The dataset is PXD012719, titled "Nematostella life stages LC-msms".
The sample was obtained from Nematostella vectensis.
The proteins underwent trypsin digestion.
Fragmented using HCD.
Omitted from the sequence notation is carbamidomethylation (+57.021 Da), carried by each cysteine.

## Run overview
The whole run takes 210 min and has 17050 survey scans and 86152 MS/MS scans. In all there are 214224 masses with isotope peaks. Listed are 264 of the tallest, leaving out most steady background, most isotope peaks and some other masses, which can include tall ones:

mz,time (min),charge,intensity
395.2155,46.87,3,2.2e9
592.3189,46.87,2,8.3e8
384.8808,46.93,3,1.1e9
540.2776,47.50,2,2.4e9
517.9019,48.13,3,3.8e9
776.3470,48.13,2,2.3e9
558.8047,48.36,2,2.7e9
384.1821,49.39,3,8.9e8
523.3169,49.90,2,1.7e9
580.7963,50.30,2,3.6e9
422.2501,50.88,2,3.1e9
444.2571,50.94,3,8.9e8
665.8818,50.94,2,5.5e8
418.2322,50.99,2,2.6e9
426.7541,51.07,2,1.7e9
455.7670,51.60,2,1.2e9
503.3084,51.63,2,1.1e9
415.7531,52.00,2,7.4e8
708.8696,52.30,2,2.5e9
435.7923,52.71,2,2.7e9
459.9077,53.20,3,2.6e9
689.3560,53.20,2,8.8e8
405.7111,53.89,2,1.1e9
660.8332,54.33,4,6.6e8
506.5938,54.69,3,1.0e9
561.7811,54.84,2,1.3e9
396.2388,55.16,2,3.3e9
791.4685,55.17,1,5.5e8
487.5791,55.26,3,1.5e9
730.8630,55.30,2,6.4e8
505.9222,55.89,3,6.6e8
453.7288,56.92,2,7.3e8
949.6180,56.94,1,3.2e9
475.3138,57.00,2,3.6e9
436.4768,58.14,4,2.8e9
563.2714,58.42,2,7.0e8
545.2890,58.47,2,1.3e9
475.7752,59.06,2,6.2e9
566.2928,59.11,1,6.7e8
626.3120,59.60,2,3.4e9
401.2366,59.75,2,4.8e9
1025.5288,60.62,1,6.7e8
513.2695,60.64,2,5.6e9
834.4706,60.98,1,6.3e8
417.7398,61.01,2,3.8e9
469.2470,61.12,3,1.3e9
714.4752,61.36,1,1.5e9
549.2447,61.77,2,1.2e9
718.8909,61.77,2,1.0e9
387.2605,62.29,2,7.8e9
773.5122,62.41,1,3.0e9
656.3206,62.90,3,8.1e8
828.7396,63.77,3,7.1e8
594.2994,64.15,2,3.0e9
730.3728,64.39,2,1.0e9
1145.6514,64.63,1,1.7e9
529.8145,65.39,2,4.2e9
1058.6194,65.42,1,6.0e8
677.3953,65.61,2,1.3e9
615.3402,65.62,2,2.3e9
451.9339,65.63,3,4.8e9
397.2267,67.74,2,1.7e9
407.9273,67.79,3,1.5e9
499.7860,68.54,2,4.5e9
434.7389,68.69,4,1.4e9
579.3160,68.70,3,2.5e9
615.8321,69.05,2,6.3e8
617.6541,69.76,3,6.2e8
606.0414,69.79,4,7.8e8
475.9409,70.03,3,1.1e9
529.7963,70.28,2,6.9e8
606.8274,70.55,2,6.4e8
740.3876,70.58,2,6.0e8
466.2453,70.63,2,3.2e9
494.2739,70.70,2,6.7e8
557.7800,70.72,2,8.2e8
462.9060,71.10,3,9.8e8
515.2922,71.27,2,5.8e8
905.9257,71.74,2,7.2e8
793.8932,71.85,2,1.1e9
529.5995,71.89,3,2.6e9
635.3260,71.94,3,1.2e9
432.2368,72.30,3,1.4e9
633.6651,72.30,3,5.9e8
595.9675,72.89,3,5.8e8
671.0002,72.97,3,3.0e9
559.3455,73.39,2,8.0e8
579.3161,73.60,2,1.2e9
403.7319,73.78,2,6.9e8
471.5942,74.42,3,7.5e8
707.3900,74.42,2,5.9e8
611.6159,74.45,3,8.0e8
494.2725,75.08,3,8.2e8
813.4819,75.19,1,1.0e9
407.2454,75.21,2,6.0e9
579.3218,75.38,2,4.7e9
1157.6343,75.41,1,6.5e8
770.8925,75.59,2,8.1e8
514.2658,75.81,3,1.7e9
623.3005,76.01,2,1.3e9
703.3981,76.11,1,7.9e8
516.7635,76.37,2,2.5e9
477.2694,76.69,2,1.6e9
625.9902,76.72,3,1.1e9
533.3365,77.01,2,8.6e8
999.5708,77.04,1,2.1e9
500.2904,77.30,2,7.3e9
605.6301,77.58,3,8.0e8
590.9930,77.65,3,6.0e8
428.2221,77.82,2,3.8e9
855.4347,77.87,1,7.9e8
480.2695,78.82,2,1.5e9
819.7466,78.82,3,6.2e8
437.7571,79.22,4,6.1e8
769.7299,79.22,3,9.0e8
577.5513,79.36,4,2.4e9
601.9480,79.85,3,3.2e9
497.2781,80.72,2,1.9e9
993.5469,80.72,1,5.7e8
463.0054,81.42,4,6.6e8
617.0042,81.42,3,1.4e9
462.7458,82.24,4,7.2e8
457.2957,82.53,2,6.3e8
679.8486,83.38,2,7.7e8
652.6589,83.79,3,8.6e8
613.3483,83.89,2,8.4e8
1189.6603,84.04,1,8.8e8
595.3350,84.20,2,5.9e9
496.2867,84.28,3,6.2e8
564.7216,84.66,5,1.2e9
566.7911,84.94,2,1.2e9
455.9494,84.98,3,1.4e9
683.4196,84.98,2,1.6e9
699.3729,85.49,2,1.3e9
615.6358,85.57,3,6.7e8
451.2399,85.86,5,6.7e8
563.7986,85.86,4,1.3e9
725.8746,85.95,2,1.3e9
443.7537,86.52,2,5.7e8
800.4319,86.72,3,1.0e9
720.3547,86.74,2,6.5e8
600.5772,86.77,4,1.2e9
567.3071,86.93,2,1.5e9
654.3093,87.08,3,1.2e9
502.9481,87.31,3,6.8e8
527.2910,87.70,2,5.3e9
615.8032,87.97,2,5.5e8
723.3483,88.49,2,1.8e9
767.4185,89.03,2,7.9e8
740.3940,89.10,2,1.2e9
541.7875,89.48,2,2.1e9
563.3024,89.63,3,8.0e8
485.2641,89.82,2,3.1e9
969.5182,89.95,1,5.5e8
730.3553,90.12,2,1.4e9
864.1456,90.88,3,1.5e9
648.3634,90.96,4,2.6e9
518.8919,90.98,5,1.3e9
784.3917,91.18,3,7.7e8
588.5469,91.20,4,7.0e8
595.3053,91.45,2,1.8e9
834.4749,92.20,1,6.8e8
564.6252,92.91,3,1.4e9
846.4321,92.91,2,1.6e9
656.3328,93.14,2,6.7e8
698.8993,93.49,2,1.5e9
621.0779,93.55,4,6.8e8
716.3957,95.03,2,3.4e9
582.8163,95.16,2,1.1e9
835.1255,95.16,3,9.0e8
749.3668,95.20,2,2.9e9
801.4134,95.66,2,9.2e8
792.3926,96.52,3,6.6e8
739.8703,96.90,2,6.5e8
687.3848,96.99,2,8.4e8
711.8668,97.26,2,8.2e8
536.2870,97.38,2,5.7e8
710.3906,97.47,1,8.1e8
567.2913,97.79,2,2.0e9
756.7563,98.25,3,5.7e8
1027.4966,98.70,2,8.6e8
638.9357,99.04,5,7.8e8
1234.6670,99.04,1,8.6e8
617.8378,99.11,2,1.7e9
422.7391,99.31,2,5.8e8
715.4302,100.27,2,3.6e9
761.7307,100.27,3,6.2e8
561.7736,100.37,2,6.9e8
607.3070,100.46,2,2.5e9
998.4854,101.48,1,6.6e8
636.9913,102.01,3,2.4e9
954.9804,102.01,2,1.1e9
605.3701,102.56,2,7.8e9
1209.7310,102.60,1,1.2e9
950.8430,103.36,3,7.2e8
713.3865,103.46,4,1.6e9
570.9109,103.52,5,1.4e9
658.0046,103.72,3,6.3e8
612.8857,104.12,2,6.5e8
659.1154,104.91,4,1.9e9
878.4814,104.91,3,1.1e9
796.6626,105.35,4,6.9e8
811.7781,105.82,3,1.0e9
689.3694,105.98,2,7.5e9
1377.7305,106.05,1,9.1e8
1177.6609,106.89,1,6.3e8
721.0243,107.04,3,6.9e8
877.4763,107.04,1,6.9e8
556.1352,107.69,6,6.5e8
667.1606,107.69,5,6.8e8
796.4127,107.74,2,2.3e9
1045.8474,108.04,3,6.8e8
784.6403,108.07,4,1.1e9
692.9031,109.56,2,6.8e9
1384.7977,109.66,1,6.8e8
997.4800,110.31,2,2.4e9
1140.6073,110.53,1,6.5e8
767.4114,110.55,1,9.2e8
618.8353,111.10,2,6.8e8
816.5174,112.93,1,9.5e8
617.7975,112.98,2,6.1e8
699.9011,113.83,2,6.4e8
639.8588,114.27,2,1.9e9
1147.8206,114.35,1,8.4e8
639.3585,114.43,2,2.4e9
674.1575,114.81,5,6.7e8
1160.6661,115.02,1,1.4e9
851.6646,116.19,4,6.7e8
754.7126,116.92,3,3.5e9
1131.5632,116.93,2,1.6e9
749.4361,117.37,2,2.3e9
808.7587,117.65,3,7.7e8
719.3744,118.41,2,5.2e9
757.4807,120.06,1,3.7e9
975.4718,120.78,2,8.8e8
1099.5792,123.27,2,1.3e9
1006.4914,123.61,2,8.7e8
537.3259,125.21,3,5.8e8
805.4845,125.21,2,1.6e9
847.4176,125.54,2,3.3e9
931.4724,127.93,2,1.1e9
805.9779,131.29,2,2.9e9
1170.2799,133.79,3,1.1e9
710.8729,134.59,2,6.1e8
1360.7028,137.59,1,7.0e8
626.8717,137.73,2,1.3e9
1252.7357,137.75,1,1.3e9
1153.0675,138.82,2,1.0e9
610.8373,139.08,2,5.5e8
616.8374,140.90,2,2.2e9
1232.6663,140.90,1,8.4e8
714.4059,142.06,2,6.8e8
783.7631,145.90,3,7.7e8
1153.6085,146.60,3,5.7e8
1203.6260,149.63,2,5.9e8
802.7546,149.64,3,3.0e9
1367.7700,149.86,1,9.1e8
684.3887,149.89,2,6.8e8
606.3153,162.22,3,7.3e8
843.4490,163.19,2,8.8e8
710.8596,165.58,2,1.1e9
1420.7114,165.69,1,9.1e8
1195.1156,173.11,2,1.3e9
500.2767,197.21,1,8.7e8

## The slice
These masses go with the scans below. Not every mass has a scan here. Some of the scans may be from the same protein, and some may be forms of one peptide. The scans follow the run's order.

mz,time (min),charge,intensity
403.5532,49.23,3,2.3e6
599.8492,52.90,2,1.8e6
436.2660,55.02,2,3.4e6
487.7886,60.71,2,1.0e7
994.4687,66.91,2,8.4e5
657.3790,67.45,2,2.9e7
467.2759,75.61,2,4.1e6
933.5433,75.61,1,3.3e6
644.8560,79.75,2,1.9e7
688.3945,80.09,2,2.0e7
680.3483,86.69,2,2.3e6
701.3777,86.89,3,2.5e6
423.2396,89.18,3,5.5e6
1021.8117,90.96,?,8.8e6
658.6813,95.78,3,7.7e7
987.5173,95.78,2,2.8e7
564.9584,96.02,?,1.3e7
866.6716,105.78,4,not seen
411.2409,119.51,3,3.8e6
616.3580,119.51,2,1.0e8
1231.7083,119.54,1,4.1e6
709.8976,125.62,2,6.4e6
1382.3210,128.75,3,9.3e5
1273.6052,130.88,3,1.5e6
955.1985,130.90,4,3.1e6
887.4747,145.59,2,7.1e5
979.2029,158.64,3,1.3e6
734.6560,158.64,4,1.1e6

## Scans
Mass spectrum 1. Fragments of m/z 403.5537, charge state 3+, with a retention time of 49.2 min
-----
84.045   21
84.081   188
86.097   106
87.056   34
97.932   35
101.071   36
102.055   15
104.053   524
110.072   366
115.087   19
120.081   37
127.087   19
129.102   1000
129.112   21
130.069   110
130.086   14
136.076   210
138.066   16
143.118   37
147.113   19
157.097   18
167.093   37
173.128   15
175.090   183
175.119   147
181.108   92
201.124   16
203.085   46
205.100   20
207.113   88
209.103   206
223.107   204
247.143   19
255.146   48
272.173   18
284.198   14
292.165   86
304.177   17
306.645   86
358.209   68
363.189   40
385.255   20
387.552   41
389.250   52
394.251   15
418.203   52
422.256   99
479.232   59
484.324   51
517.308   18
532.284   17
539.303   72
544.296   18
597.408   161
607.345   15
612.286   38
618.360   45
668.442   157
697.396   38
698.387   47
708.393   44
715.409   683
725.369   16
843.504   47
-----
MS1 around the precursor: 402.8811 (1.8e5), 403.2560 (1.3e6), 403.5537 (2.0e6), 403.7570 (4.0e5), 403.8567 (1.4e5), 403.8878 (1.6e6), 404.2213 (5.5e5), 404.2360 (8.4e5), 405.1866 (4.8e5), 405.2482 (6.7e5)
Plausible peptides:
1) MAYKPTQTLR | near certain, 99%
Source protein: Kynureninase (kynu, A7SCH8)
What each peak is:
84.045: imm(Q-NH3)
84.081: imm(K-NH3)
86.097: imm(L/I)
101.071: imm(Q)
104.053: imm(M)
129.112: imm(R)
136.076: imm(Y)
175.090: a2
175.119: y1
203.085: b2
358.209: y6++
389.250: y3
422.256: y7++
517.308: y4
539.303: y9++
618.360: y5
697.396: y6-H2O
698.387: y6-NH3
715.409: y6
843.504: y7

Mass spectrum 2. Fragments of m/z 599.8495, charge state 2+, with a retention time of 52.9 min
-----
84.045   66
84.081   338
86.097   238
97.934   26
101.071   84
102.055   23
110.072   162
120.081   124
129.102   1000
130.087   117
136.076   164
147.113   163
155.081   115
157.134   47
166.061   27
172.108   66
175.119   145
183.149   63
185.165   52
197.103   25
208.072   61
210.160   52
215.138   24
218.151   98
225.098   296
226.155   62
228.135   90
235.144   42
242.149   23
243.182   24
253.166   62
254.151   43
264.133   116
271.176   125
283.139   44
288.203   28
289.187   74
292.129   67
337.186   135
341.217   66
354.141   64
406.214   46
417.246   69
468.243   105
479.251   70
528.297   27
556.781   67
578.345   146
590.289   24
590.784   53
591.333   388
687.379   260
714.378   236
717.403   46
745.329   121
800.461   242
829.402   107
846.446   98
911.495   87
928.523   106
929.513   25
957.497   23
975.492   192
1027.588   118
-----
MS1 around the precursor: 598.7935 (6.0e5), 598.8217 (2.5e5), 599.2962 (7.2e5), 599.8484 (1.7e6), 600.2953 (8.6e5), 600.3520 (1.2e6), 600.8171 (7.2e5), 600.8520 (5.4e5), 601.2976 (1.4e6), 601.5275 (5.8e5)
Plausible peptides:
1) [Carbamyl]-KVQLGNVQAAK | likely, 75%
2) K[Carbamyl]VQLGNVQAAK | long shot, 15%
Source protein: T-complex protein 1 subunit gamma (NEMVEDRAFT_v1g237354, A7SLL4)
What each peak is under the best match:
84.045: imm(Q-NH3)
84.081: imm(K-NH3)
86.097: imm(L/I)
101.071: imm(Q)
129.102: y1-H2O
130.087: y1-NH3
147.113: y1
172.108: b1
218.151: y2
243.182: a2
253.166: b2-H2O
254.151: b2-NH3
271.176: b2
289.187: y3
341.217: int. VQL
417.246: y4
591.333: precursor-NH3++
687.379: y7
800.461: y8
911.495: y9-NH3
928.523: y9
1027.588: y10

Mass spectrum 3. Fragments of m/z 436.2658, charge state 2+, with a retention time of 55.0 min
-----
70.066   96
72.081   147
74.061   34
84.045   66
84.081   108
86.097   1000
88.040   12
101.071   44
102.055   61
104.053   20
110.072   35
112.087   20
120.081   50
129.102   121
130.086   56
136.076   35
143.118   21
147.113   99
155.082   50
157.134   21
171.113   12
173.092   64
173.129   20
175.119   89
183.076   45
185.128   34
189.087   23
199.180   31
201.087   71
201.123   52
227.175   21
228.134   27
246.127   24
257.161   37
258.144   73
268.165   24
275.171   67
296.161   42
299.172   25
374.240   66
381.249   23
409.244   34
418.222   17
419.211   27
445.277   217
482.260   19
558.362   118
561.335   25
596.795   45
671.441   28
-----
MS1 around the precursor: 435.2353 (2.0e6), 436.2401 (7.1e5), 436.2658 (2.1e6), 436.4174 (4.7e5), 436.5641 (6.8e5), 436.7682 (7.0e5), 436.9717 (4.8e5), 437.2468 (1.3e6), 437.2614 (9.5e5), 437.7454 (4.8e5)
Plausible peptides:
1) EALLAVQK | near certain, 99%
Source protein: V-type proton ATPase subunit H (NEMVEDRAFT_v1g164874, A7S0D1)
What each peak is:
72.081: imm(V)
84.045: imm(E-H2O)
84.081: imm(K-NH3)
86.097: imm(L/I)
101.071: imm(Q)
102.055: a1
129.102: y1-H2O
130.086: y1-NH3
143.118: int. AV-CO
147.113: y1
157.134: int. AL-CO
171.113: int. AV
173.092: a2
183.076: b2-H2O
185.128: int. AL
199.180: int. LL-CO
201.087: b2
227.175: int. LL
228.134: int. VQ
257.161: y2-H2O
258.144: y2-NH3
275.171: y2
296.161: b3-H2O
299.172: int. AVQ
374.240: y3
409.244: b4-H2O
445.277: y4
558.362: y5
671.441: y6

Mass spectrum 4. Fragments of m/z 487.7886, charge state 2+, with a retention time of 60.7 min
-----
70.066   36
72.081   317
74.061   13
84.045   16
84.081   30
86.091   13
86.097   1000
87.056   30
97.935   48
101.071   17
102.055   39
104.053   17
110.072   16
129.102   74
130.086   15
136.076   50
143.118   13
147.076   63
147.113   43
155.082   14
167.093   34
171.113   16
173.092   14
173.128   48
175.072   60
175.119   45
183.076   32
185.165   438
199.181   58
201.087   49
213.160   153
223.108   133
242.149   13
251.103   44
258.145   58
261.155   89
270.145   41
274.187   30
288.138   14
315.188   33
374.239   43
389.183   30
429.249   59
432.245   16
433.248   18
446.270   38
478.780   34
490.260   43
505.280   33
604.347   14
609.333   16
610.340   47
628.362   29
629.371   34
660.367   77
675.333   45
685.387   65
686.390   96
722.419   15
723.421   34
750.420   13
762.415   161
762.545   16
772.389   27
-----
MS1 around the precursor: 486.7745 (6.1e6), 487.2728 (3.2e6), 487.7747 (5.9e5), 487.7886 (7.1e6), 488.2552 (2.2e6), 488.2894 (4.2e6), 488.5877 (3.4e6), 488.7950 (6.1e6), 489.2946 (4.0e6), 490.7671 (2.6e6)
Plausible peptides:
1) VLTGVMINK | near certain, 99%
Source protein: T-complex protein 1 subunit gamma (NEMVEDRAFT_v1g237354, A7SLL4)
What each peak is:
72.081: imm(V)
74.061: imm(T)
84.081: imm(K-NH3)
86.097: imm(L/I)
87.056: imm(N)
104.053: imm(M)
129.102: y1-H2O
130.086: y1-NH3
147.113: y1
185.165: a2
213.160: b2
258.145: int. TGV
261.155: y2
288.138: int. GVM
374.239: y3
389.183: int. TGVM
429.249: y8-H2O++
478.780: precursor-H2O++
505.280: y4
604.347: y5
762.415: y7

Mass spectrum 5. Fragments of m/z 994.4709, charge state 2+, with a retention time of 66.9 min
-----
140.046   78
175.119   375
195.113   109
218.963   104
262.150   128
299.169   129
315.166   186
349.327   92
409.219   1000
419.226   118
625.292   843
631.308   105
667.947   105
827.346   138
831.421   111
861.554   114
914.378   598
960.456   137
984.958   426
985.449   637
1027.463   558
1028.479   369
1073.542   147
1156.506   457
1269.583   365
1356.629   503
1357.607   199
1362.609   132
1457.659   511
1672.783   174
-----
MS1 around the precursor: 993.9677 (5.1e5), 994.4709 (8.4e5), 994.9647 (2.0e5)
Plausible peptides:
1) KGESQTSLELSSDTDFSR selected as M+1 | near certain, 99%
Source protein: T-complex protein 1 subunit gamma (NEMVEDRAFT_v1g237354, A7SLL4)
What each peak is:
175.119: y1
262.150: y2
315.166: b3
409.219: y3
625.292: y5
631.308: b6
827.346: y7
831.421: b8
914.378: y8
960.456: b9
984.958: precursor-H2O++
985.449: precursor-NH3++
1027.463: y9
1073.542: b10
1156.506: y10
1269.583: y11
1356.629: y12
1362.609: b13
1457.659: y13
1672.783: y15

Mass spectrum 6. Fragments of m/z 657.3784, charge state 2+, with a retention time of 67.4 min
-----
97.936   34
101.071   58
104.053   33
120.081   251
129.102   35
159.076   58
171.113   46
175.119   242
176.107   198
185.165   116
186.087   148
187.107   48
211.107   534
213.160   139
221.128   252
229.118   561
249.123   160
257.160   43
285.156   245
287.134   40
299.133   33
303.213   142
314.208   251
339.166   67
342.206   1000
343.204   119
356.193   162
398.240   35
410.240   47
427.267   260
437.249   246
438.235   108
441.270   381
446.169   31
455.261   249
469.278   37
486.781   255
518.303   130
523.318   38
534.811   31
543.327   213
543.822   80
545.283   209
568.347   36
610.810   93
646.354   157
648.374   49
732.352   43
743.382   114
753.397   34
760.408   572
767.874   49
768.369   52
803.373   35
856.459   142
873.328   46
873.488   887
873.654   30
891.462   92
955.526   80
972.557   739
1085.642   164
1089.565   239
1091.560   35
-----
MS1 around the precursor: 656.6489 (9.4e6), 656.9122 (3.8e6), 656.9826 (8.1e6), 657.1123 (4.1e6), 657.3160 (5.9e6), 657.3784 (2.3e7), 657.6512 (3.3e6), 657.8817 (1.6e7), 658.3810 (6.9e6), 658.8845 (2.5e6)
Plausible peptides:
1) [Acetyl]-SVIVLNQNTKR | near certain, 99%
Source protein: T-complex protein 1 subunit gamma (NEMVEDRAFT_v1g237354, A7SLL4)
What each peak is:
101.071: imm(Q)
175.119: y1
185.165: int. VI-CO
211.107: b2-H2O
213.160: int. VI
229.118: b2
303.213: y2
314.208: a3
342.206: b3
356.193: int. LNQ
437.249: y7++
441.270: b4
455.261: int. VLNQ
486.781: y8++
518.303: y4
534.811: y9-NH3++
543.327: y9++
646.354: y5
648.374: precursor-H2O++
743.382: y6-NH3
760.408: y6
856.459: y7-NH3
873.488: y7
955.526: y8-NH3
972.557: y8
1085.642: y9

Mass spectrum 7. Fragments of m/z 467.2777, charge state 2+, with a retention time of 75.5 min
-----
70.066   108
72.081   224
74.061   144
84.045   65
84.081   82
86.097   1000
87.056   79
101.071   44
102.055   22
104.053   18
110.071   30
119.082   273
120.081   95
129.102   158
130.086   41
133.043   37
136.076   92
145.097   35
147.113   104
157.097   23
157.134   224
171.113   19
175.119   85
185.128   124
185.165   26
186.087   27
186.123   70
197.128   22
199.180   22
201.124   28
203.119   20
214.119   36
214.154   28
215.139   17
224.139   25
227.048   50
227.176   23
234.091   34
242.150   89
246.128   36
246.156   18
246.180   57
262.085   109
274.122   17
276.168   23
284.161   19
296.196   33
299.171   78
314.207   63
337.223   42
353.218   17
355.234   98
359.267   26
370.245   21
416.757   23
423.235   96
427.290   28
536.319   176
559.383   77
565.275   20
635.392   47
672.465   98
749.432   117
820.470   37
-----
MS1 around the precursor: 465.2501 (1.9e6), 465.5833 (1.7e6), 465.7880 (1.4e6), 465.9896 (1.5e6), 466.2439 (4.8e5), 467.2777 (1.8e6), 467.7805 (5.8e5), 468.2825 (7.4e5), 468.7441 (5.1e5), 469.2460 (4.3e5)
Plausible peptides:
1) TCLSLLVK | near certain, 99%
Source protein: V-type proton ATPase subunit H (NEMVEDRAFT_v1g164874, A7S0D1)
What each peak is:
72.081: imm(V)
74.061: a1
84.081: imm(K-NH3)
86.097: imm(L/I)
129.102: y1-H2O
130.086: y1-NH3
133.043: imm(C(cam))
147.113: y1
234.091: a2
246.180: y2
262.085: b2
296.196: int. LSL-H2O
314.207: int. LSL
359.267: y3
416.757: y7++
427.290: int. LSLL
559.383: y5
672.465: y6

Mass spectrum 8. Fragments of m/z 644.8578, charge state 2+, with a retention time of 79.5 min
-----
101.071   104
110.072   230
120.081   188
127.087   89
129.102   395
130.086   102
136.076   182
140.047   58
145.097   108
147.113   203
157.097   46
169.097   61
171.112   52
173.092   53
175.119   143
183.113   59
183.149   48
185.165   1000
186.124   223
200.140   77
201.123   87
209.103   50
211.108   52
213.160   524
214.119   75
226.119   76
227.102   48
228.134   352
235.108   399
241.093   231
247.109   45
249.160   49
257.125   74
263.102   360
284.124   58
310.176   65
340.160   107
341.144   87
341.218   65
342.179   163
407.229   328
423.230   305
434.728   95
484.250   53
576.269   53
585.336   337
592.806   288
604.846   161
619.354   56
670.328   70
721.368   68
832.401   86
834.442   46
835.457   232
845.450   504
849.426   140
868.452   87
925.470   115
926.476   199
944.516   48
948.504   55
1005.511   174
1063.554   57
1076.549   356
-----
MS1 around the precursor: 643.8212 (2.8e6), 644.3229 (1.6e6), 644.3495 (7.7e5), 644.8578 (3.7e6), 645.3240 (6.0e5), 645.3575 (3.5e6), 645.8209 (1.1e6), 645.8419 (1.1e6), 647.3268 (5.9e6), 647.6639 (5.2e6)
Plausible peptides:
1) LVAGVQQWPYK | near certain, 99%
Source protein: T-complex protein 1 subunit gamma (NEMVEDRAFT_v1g237354, A7SLL4)
What each peak is:
101.071: imm(Q)
129.102: y1-H2O
130.086: y1-NH3
136.076: imm(Y)
147.113: y1
185.165: a2
213.160: b2
228.134: int. VAG
310.176: y2
341.218: b4
407.229: y3
721.368: y5
832.401: y6-NH3
849.426: y6
1005.511: y8
1076.549: y9

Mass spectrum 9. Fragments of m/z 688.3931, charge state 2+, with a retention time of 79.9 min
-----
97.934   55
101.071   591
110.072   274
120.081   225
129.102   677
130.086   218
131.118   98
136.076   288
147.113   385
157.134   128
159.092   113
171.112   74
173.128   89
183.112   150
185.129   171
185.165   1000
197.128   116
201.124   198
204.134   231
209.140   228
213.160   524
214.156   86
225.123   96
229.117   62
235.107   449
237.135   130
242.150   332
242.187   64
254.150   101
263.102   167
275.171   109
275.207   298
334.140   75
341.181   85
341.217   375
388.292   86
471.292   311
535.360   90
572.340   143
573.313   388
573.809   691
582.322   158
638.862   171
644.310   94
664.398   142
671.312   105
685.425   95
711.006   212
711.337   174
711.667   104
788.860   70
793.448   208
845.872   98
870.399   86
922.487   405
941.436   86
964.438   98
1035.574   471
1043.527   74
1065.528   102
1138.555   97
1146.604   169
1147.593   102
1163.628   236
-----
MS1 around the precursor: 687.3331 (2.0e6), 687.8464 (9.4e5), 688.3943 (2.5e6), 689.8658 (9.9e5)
Plausible peptides:
1) VLQLEEEFIKK | near certain, 99%
Source protein: T-complex protein 1 subunit gamma (NEMVEDRAFT_v1g237354, A7SLL4)
What each peak is:
101.071: imm(Q)
120.081: imm(F)
129.102: y1-H2O
130.086: y1-NH3
147.113: y1
185.165: a2
213.160: b2
214.156: int. LQ-CO
242.150: int. LQ
242.187: int. IK
275.207: y2
341.217: b3
388.292: y3
535.360: y4
573.313: y9-H2O++
573.809: y9-NH3++
582.322: y9++
638.862: y10++
664.398: y5
793.448: y6
922.487: y7
1035.574: y8
1146.604: y9-NH3
1163.628: y9

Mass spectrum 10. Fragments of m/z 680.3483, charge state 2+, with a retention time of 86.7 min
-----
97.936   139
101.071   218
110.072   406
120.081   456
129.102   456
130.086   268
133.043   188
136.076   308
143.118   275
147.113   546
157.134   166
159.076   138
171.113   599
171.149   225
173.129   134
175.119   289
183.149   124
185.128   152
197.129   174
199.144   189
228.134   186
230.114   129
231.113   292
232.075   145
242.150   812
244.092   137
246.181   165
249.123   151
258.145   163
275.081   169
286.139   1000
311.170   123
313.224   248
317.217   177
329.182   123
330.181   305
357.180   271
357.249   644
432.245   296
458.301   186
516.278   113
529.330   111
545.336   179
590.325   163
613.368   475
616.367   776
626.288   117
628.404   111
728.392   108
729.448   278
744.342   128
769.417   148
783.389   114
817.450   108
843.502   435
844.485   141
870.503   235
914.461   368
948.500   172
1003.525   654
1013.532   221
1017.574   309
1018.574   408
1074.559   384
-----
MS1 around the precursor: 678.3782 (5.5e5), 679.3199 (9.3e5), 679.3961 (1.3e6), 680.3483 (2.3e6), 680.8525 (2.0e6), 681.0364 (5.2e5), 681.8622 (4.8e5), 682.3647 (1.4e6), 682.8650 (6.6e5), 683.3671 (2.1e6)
Plausible peptides:
1) GDLACNIALDAVK | near certain, 99%
Source protein: T-complex protein 1 subunit gamma (NEMVEDRAFT_v1g237354, A7SLL4)
What each peak is:
129.102: y1-H2O
130.086: y1-NH3
133.043: imm(C(cam))
147.113: y1
246.181: y2
258.145: a3
286.139: b3
317.217: y3
329.182: a4
357.180: b4
432.245: y4
545.336: y5
616.367: y6
729.448: y7
744.342: b7
843.502: y8
1003.525: y9
1074.559: y10

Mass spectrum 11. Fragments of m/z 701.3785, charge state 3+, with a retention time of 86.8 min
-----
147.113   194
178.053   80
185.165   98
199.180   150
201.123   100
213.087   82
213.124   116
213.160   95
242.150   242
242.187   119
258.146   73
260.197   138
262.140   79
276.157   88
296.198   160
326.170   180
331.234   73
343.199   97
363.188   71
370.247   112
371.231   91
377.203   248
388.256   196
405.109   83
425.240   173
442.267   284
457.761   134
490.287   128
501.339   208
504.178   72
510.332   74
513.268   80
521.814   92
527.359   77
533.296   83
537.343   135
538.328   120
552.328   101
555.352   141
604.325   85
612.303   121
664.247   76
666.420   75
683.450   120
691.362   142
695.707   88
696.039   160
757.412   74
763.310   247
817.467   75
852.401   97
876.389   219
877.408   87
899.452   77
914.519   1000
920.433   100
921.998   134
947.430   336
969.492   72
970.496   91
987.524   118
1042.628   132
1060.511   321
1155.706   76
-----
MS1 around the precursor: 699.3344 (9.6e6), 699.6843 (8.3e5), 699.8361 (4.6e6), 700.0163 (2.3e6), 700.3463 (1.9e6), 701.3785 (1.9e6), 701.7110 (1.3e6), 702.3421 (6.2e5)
Plausible peptides:
1) KMCDEVIALKPDLVITEK | near certain, 99%
Source protein: T-complex protein 1 subunit gamma (NEMVEDRAFT_v1g237354, A7SLL4)
What each peak is:
147.113: y1
185.165: int. VI-CO
213.087: int. PD
213.160: int. VI
242.187: int. LK
258.146: y2-H2O
276.157: y2
326.170: int. PDL
377.203: y3
405.109: int. CDE
425.240: int. PDLV
457.761: y8++
490.287: y4
504.178: int. CDEV
521.814: y9++
538.328: int. PDLVI
664.247: b5
695.707: precursor-NH3+++
696.039: precursor-NH3+++ 13C
763.310: b6
817.467: y7
876.389: b7
914.519: y8
921.998: y16++
947.430: b8
969.492: b17-H2O++
987.524: y17++
1042.628: y9
1060.511: b9
1155.706: y10

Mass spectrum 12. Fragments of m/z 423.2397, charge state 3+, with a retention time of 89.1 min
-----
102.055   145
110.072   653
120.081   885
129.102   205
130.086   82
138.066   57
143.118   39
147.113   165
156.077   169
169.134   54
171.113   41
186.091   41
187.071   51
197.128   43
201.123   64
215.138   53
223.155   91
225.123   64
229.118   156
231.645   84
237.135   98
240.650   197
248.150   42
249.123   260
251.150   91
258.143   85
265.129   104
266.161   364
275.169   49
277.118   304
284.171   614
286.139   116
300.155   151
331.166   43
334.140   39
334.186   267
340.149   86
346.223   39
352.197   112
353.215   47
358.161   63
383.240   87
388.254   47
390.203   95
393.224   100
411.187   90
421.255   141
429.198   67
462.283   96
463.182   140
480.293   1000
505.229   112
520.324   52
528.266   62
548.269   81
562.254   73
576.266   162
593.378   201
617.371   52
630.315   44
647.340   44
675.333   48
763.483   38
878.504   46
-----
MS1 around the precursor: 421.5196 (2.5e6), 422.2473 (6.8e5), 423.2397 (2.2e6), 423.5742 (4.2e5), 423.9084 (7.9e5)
Plausible peptides: unknown

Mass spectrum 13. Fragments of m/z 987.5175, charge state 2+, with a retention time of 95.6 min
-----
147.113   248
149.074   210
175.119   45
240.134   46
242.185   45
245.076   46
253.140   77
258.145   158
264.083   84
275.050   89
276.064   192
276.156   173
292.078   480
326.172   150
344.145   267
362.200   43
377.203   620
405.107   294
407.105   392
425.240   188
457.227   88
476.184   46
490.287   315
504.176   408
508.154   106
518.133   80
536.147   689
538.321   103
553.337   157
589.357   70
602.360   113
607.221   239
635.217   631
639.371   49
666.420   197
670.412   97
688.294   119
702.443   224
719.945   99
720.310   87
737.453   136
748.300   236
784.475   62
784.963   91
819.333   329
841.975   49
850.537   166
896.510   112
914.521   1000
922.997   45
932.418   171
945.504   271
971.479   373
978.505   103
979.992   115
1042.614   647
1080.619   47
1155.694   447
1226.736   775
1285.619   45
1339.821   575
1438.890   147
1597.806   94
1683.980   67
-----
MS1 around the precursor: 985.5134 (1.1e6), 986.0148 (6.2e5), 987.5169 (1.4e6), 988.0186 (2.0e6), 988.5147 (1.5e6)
Against scan 11, this peptide measures about 128.09 Da lighter. The peaks in common include that scan's y1, y2, y3, y4, y8, y9 and y10. Moved by the same mass: scan 11's b5 to 536.147 (b4 here), b6 to 635.217 (b5 here), b7 to 748.300 (b6 here), b8 to 819.333 (b7 here), b9 to 932.418 (b8 here).
Plausible peptides:
1) MCDEVIALKPDLVITEK | near certain, 99%
Source protein: T-complex protein 1 subunit gamma (NEMVEDRAFT_v1g237354, A7SLL4)
What each peak is:
147.113: y1
242.185: int. LK
245.076: int. DE
258.145: y2-H2O
264.083: a2
276.064: int. CD
276.156: y2
292.078: b2
326.172: int. PDL
344.145: int. DEV
377.203: y3
405.107: int. CDE
407.105: b3
425.240: int. PDLV
457.227: int. DEVI
490.287: y4
504.176: int. CDEV
508.154: a4
518.133: b4-H2O
536.147: b4
538.321: int. PDLVI
589.357: y5
607.221: a5
635.217: b5
639.371: int. PDLVIT
670.412: y12++
702.443: y6
719.945: y13++
720.310: a6
748.300: b6
784.475: y14++
819.333: b7
841.975: y15++
896.510: y8-H2O
914.521: y8
932.418: b8
978.505: precursor-H2O++
1042.614: y9
1155.694: y10
1226.736: y11
1339.821: y12
1438.890: y13

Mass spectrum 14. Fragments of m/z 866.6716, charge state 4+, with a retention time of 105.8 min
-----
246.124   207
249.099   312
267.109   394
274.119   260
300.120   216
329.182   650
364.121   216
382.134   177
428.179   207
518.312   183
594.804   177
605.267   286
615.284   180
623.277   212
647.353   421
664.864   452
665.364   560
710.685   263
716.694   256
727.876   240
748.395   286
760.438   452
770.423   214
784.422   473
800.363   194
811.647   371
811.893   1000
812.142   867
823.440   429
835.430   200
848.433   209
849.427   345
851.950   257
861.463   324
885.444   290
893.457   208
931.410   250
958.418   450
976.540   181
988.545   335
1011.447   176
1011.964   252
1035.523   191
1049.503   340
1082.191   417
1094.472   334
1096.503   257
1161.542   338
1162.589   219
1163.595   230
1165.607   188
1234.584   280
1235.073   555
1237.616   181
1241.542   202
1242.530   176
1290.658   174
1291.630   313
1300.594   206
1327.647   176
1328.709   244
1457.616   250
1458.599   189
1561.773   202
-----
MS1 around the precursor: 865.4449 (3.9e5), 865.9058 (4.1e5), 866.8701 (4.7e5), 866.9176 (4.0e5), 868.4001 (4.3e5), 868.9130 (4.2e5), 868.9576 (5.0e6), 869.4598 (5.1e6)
Plausible peptides:
1) AFPSDQYAAQSQVHFHGFDPDKDIIEVFPR selected as M+2 | very likely, 85%
Source protein: Kynureninase (kynu, A7SCH8)
What each peak is:
518.312: y4
647.353: y5
664.864: y11++
665.364: y11++ 13C
760.438: y6
811.647: y28++++
811.893: y28++++ 13C
812.142: y28++++ 13C2
988.545: y8
1049.503: y27+++
1096.503: b29+++
1291.630: y22++
1328.709: y11

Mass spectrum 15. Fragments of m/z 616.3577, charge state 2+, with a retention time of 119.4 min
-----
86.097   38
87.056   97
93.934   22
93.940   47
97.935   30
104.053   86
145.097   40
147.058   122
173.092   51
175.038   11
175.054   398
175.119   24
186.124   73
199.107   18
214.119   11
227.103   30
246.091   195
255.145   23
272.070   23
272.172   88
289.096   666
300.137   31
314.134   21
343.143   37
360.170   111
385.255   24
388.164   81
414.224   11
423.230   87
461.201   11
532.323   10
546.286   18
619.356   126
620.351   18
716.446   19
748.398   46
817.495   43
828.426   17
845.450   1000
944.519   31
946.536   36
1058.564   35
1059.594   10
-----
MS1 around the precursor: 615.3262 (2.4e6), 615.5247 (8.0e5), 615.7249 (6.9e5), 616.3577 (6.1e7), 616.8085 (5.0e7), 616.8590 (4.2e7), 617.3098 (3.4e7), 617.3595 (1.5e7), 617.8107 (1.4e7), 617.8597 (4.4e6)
Plausible peptides:
1) TALETAMLLLR | very likely, 90%
Source protein: T-complex protein 1 subunit gamma (NEMVEDRAFT_v1g237354, A7SLL4)
What each peak is:
86.097: imm(L/I)
104.053: imm(M)
145.097: a2
173.092: b2
175.119: y1
716.446: y6
817.495: y7
944.519: b9
946.536: y8

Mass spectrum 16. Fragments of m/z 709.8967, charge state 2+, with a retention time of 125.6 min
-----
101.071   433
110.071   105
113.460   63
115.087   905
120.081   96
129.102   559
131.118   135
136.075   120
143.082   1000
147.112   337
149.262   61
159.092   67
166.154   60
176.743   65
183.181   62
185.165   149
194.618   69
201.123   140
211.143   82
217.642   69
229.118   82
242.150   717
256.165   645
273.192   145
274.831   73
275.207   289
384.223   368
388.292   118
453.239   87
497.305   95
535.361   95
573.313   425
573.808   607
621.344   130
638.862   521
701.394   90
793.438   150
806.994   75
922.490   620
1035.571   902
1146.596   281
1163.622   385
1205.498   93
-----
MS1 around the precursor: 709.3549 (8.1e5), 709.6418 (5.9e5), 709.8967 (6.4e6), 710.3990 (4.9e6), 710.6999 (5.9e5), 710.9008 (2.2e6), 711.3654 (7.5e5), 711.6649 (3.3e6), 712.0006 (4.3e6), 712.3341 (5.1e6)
Against scan 9, the neutral mass is about 43.01 Da heavier. Recurring here: scan 9's y2, y3, y4, y6, y7, y8, y9 and y10++. Moved by the same mass: that scan's b2 to 256.165, b3 to 384.223.
Plausible peptides:
1) [Carbamyl]-VLQLEEEFIKK | very likely, 85%
Source protein: T-complex protein 1 subunit gamma (NEMVEDRAFT_v1g237354, A7SLL4)
What each peak is:
101.071: imm(Q)
115.087: a1
120.081: imm(F)
129.102: y1-H2O
143.082: b1
147.112: y1
242.150: int. LQ
256.165: b2
275.207: y2
384.223: b3
388.292: y3
453.239: y7-NH3++
497.305: b4
535.361: y4
573.313: y9-H2O++
573.808: y9-NH3++
638.862: y10++
701.394: precursor-NH3++
793.438: y6
922.490: y7
1035.571: y8
1146.596: y9-NH3
1163.622: y9

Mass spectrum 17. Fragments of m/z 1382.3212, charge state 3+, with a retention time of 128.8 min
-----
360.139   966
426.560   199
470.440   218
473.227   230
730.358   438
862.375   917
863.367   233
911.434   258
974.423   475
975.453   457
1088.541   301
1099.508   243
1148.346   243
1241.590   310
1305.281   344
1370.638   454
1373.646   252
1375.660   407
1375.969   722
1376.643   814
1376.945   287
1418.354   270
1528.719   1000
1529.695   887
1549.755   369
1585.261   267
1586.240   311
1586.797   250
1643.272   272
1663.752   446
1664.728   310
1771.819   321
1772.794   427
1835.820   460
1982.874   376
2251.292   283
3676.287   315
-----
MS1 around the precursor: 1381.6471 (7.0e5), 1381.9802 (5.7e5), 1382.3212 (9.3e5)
Plausible peptides:
1) TEELKEEDIGTGAGLFEVN[Deamidated]KFGDEYFTFITECNNPK selected as M+2 | likely, 65%
2) TEELKEEDIGTGAGLFEVNKFGDEYFTFITECNNPK selected as M+3 | long shot, 25%
Source protein: T-complex protein 1 subunit gamma (NEMVEDRAFT_v1g237354, A7SLL4)
What each peak is under the best match:
360.139: b3
473.227: b4
730.358: b6
862.375: y7
974.423: b8
975.453: y8
1370.638: y11
1373.646: b13
1375.660: precursor-H2O+++
1375.969: precursor-NH3+++
1376.643: y23-H2O++
1528.719: y27++
1585.261: y28++
1771.819: y31++
1835.820: y32++

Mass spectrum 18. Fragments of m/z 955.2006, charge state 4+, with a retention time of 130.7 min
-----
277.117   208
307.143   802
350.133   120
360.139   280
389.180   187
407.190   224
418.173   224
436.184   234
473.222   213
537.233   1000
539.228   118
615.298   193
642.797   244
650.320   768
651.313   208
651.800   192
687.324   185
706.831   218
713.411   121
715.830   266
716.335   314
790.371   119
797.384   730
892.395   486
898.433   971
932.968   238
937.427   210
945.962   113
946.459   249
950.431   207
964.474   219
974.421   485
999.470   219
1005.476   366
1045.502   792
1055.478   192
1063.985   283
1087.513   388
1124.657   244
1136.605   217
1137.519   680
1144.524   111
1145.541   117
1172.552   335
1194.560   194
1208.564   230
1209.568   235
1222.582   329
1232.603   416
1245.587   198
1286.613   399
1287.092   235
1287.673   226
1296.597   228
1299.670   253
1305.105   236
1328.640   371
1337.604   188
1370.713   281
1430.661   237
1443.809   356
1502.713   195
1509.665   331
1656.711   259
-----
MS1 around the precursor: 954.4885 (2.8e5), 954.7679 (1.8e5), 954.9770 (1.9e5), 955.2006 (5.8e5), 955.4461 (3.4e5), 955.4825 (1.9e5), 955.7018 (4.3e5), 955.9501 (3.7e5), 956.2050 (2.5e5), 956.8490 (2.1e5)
Plausible peptides:
1) TEELKEEDIGTGAGLFEVNKFGDEYFTFITECK selected as M+1 | near certain, 99%
Source protein: a variant or close relative of T-complex protein 1 subunit gamma (NEMVEDRAFT_v1g237354, A7SLL4)
What each peak is:
277.117: int. FE
307.143: y2
360.139: b3
418.173: y3-H2O
436.184: y3
473.222: b4
537.233: y4
642.797: b12-H2O++
650.320: y5
651.800: b12++
687.324: b13++
706.831: b14-H2O++
715.830: b14++
716.335: b14++ 13C
797.384: y6
898.433: y7
950.431: precursor-H2O++++
974.421: b8
999.470: y16++
1045.502: y8
1055.478: y17-NH3++
1063.985: y17++
1087.513: b9
1137.519: y18++
1144.524: b10
1208.564: y9
1209.568: y9 13C
1222.582: y20++
1245.587: b11
1286.613: y22++
1296.597: b24-NH3++
1305.105: b24++
1328.640: y23-NH3++
1337.604: y10
1430.661: b14
1509.665: y12
1656.711: y13

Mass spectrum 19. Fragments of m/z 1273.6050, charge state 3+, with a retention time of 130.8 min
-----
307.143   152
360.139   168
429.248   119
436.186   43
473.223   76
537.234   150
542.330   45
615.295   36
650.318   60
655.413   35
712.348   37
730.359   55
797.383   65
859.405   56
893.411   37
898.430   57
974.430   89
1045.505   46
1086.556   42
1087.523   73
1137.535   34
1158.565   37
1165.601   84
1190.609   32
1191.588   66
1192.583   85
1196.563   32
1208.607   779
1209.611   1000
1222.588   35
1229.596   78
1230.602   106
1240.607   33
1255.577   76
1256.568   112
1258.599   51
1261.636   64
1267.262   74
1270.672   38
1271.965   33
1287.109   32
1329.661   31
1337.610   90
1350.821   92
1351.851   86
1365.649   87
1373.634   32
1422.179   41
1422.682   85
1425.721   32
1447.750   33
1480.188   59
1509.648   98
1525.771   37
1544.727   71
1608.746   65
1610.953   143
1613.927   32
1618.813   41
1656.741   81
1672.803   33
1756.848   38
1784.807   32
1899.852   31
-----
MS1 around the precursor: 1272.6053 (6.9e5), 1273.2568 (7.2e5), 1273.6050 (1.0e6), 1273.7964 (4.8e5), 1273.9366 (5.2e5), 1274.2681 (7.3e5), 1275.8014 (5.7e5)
Plausible peptides:
1) TEELKEEDIGTGAGLFEVNKFGDEYFTFITECK selected as M+2 | very likely, 95%
Source protein: a variant or close relative of T-complex protein 1 subunit gamma (NEMVEDRAFT_v1g237354, A7SLL4)
What each peak is:
307.143: y2
360.139: b3
436.186: y3
473.223: b4
537.234: y4
650.318: y5
712.348: b6-H2O
730.359: b6
797.383: y6
859.405: b7
898.430: y7
974.430: b8
1045.505: y8
1087.523: b9
1137.535: y18++
1222.588: y20++
1240.607: b23++
1267.262: precursor-NH3+++
1337.610: y10
1365.649: y24++
1373.634: b13
1422.179: y25++
1422.682: y25++ 13C
1509.648: y12
1608.746: y28++
1656.741: y13
1672.803: y29++
1784.807: y14

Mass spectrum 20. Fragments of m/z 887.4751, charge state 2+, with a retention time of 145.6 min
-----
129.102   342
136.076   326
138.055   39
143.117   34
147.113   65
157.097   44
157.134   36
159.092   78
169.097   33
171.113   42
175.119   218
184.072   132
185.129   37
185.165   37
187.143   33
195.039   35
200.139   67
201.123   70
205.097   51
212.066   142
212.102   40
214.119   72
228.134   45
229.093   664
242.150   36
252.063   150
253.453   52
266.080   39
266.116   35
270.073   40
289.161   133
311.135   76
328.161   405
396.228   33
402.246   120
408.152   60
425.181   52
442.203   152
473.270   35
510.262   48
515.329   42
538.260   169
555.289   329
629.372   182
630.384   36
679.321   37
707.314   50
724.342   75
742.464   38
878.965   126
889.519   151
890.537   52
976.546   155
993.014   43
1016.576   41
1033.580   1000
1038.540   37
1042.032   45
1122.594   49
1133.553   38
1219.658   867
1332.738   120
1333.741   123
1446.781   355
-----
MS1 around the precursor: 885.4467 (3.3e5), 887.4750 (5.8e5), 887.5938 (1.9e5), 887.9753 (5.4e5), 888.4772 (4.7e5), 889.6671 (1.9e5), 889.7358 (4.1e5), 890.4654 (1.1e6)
Plausible peptides:
1) NNVNLWGSFLNLINR | near certain, 99%
Source protein: V-type proton ATPase subunit H (NEMVEDRAFT_v1g164874, A7S0D1)
What each peak is:
159.092: imm(W)
175.119: y1
200.139: int. NL-CO
212.066: b2-NH3
214.119: int. NV
228.134: int. NL
229.093: b2
289.161: y2
311.135: b3-NH3
328.161: b3
402.246: y3
425.181: b4-NH3
442.203: b4
515.329: y4
538.260: b5-NH3
555.289: b5
629.372: y5
724.342: b6-NH3
742.464: y6
878.965: precursor-NH3++
889.519: y7
976.546: y8
1033.580: y9
1219.658: y10
1332.738: y11
1333.741: y11 13C
1446.781: y12

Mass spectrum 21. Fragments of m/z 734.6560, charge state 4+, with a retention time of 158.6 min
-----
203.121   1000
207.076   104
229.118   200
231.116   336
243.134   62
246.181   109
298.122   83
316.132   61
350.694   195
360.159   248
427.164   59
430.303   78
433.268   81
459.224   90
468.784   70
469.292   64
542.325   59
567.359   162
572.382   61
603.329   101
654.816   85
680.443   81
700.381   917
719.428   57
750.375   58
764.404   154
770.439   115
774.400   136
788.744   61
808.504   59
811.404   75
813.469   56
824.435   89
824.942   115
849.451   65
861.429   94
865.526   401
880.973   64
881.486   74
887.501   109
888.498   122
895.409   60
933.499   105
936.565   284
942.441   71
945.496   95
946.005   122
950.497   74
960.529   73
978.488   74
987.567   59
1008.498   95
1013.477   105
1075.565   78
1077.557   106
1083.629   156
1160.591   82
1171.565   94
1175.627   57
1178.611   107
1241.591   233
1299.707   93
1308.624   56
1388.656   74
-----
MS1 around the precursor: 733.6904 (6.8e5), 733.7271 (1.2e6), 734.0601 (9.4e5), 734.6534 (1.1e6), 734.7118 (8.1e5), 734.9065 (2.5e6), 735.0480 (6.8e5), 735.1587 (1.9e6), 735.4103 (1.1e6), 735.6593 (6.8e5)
Plausible peptides:
1) AKGDLLTAYLELLLLHYFSPSNDITK | very likely, 90%
Source protein: Kynureninase (kynu, A7SCH8)
What each peak is:
654.816: y11++
770.439: b8
774.400: y7
824.435: y14++
824.942: y14++ 13C
861.429: y8
880.973: y15++
933.499: b9
945.496: y16++
946.005: y16++ 13C
1008.498: y9
1171.565: y10
1175.627: b11
1308.624: y11

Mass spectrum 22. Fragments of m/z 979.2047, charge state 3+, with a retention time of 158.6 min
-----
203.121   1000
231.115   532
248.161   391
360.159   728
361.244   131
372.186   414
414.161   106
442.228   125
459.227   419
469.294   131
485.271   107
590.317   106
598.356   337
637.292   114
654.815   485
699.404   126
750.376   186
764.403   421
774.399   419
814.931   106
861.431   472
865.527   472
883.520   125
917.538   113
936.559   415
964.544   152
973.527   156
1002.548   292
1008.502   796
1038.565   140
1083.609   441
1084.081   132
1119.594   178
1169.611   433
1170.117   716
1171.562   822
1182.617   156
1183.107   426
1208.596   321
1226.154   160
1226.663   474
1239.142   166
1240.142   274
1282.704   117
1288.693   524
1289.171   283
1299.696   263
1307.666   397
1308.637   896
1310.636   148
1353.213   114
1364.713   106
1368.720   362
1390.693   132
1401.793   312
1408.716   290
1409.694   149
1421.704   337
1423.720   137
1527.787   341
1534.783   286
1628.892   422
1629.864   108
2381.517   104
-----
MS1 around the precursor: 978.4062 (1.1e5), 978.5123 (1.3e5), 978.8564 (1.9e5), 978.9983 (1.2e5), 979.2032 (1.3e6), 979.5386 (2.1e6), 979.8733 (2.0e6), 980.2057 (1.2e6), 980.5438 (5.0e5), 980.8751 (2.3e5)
Same neutral mass as scan 21, at another charge and at about the same time. Recurring here: that scan's y7, y8, y9, y10, y11 and y11++.
Plausible peptides:
1) AKGDLLTAYLELLLLHYFSPSNDITK | very likely, 90%
Source protein: Kynureninase (kynu, A7SCH8)
What each peak is:
248.161: y2
361.244: y3
372.186: b4
414.161: int. PSND
485.271: b5
590.317: y5
598.356: b6
654.815: y11++
699.404: b7
774.399: y7
861.431: y8
964.544: b17++
973.527: precursor-NH3+++
1008.502: y9
1169.611: y20++
1170.117: y20++ 13C
1171.562: y10
1226.154: y21++
1282.704: y22++
1308.637: y11
1368.720: y24++
1401.793: b13
1421.704: y12
1534.783: y13
1629.864: y14-H2O

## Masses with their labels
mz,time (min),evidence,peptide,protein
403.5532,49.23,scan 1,MAYKPTQTLR,kynu
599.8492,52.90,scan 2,[Carbamyl]-KVQLGNVQAAK (site uncertain),T-complex protein 1 subunit gamma (A7SLL4)
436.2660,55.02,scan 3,EALLAVQK,V-type proton ATPase subunit H (A7S0D1)
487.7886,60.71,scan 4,VLTGVMINK,T-complex protein 1 subunit gamma (A7SLL4)
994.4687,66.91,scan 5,KGESQTSLELSSDTDFSR selected as M+1,T-complex protein 1 subunit gamma (A7SLL4)
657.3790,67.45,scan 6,[Acetyl]-SVIVLNQNTKR,T-complex protein 1 subunit gamma (A7SLL4)
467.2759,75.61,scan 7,TCLSLLVK,V-type proton ATPase subunit H (A7S0D1)
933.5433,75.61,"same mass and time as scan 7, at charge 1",TCLSLLVK,V-type proton ATPase subunit H (A7S0D1)
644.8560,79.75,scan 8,LVAGVQQWPYK,T-complex protein 1 subunit gamma (A7SLL4)
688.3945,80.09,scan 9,VLQLEEEFIKK,T-complex protein 1 subunit gamma (A7SLL4)
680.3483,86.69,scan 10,GDLACNIALDAVK,T-complex protein 1 subunit gamma (A7SLL4)
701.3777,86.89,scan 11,KMCDEVIALKPDLVITEK,T-complex protein 1 subunit gamma (A7SLL4)
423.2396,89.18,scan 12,unknown,-
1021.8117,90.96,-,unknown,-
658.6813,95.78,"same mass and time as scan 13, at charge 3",MCDEVIALKPDLVITEK,T-complex protein 1 subunit gamma (A7SLL4)
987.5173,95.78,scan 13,MCDEVIALKPDLVITEK,T-complex protein 1 subunit gamma (A7SLL4)
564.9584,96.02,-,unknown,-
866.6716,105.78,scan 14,AFPSDQYAAQSQVHFHGFDPDKDIIEVFPR selected as M+2,kynu
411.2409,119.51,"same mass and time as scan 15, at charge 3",TALETAMLLLR,T-complex protein 1 subunit gamma (A7SLL4)
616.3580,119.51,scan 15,TALETAMLLLR,T-complex protein 1 subunit gamma (A7SLL4)
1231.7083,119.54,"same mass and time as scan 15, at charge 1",TALETAMLLLR,T-complex protein 1 subunit gamma (A7SLL4)
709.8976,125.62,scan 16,[Carbamyl]-VLQLEEEFIKK,T-complex protein 1 subunit gamma (A7SLL4)
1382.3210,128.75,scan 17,TEELKEEDIGTGAGLFEVN[Deamidated]KFGDEYFTFITECNNPK selected as M+2 (uncertain),T-complex protein 1 subunit gamma (A7SLL4)
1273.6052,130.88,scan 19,TEELKEEDIGTGAGLFEVNKFGDEYFTFITECK selected as M+2,a variant or close relative of T-complex protein 1 subunit gamma (A7SLL4)
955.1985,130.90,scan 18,TEELKEEDIGTGAGLFEVNKFGDEYFTFITECK selected as M+1,a variant or close relative of T-complex protein 1 subunit gamma (A7SLL4)
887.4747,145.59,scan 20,NNVNLWGSFLNLINR,V-type proton ATPase subunit H (A7S0D1)
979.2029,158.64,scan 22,AKGDLLTAYLELLLLHYFSPSNDITK,kynu
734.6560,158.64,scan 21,AKGDLLTAYLELLLLHYFSPSNDITK,kynu

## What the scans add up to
- Scans 1, 14, 21 and 22: 3 peptides of Kynureninase (kynu, A7SCH8). These scans cover residues 1-10, 160-189 and 356-381 of its 465 residues.
- Scans 2, 4, 5, 6, 8, 9, 10, 11, 13, 15, 16, 17, 18 and 19: 12 peptides of T-complex protein 1 subunit gamma (NEMVEDRAFT_v1g237354, A7SLL4) or of its close relatives.
- Scans 3, 7 and 20: 3 peptides of V-type proton ATPase subunit H (NEMVEDRAFT_v1g164874, A7S0D1). These scans cover residues 69-76, 111-125 and 426-433 of its 449 residues.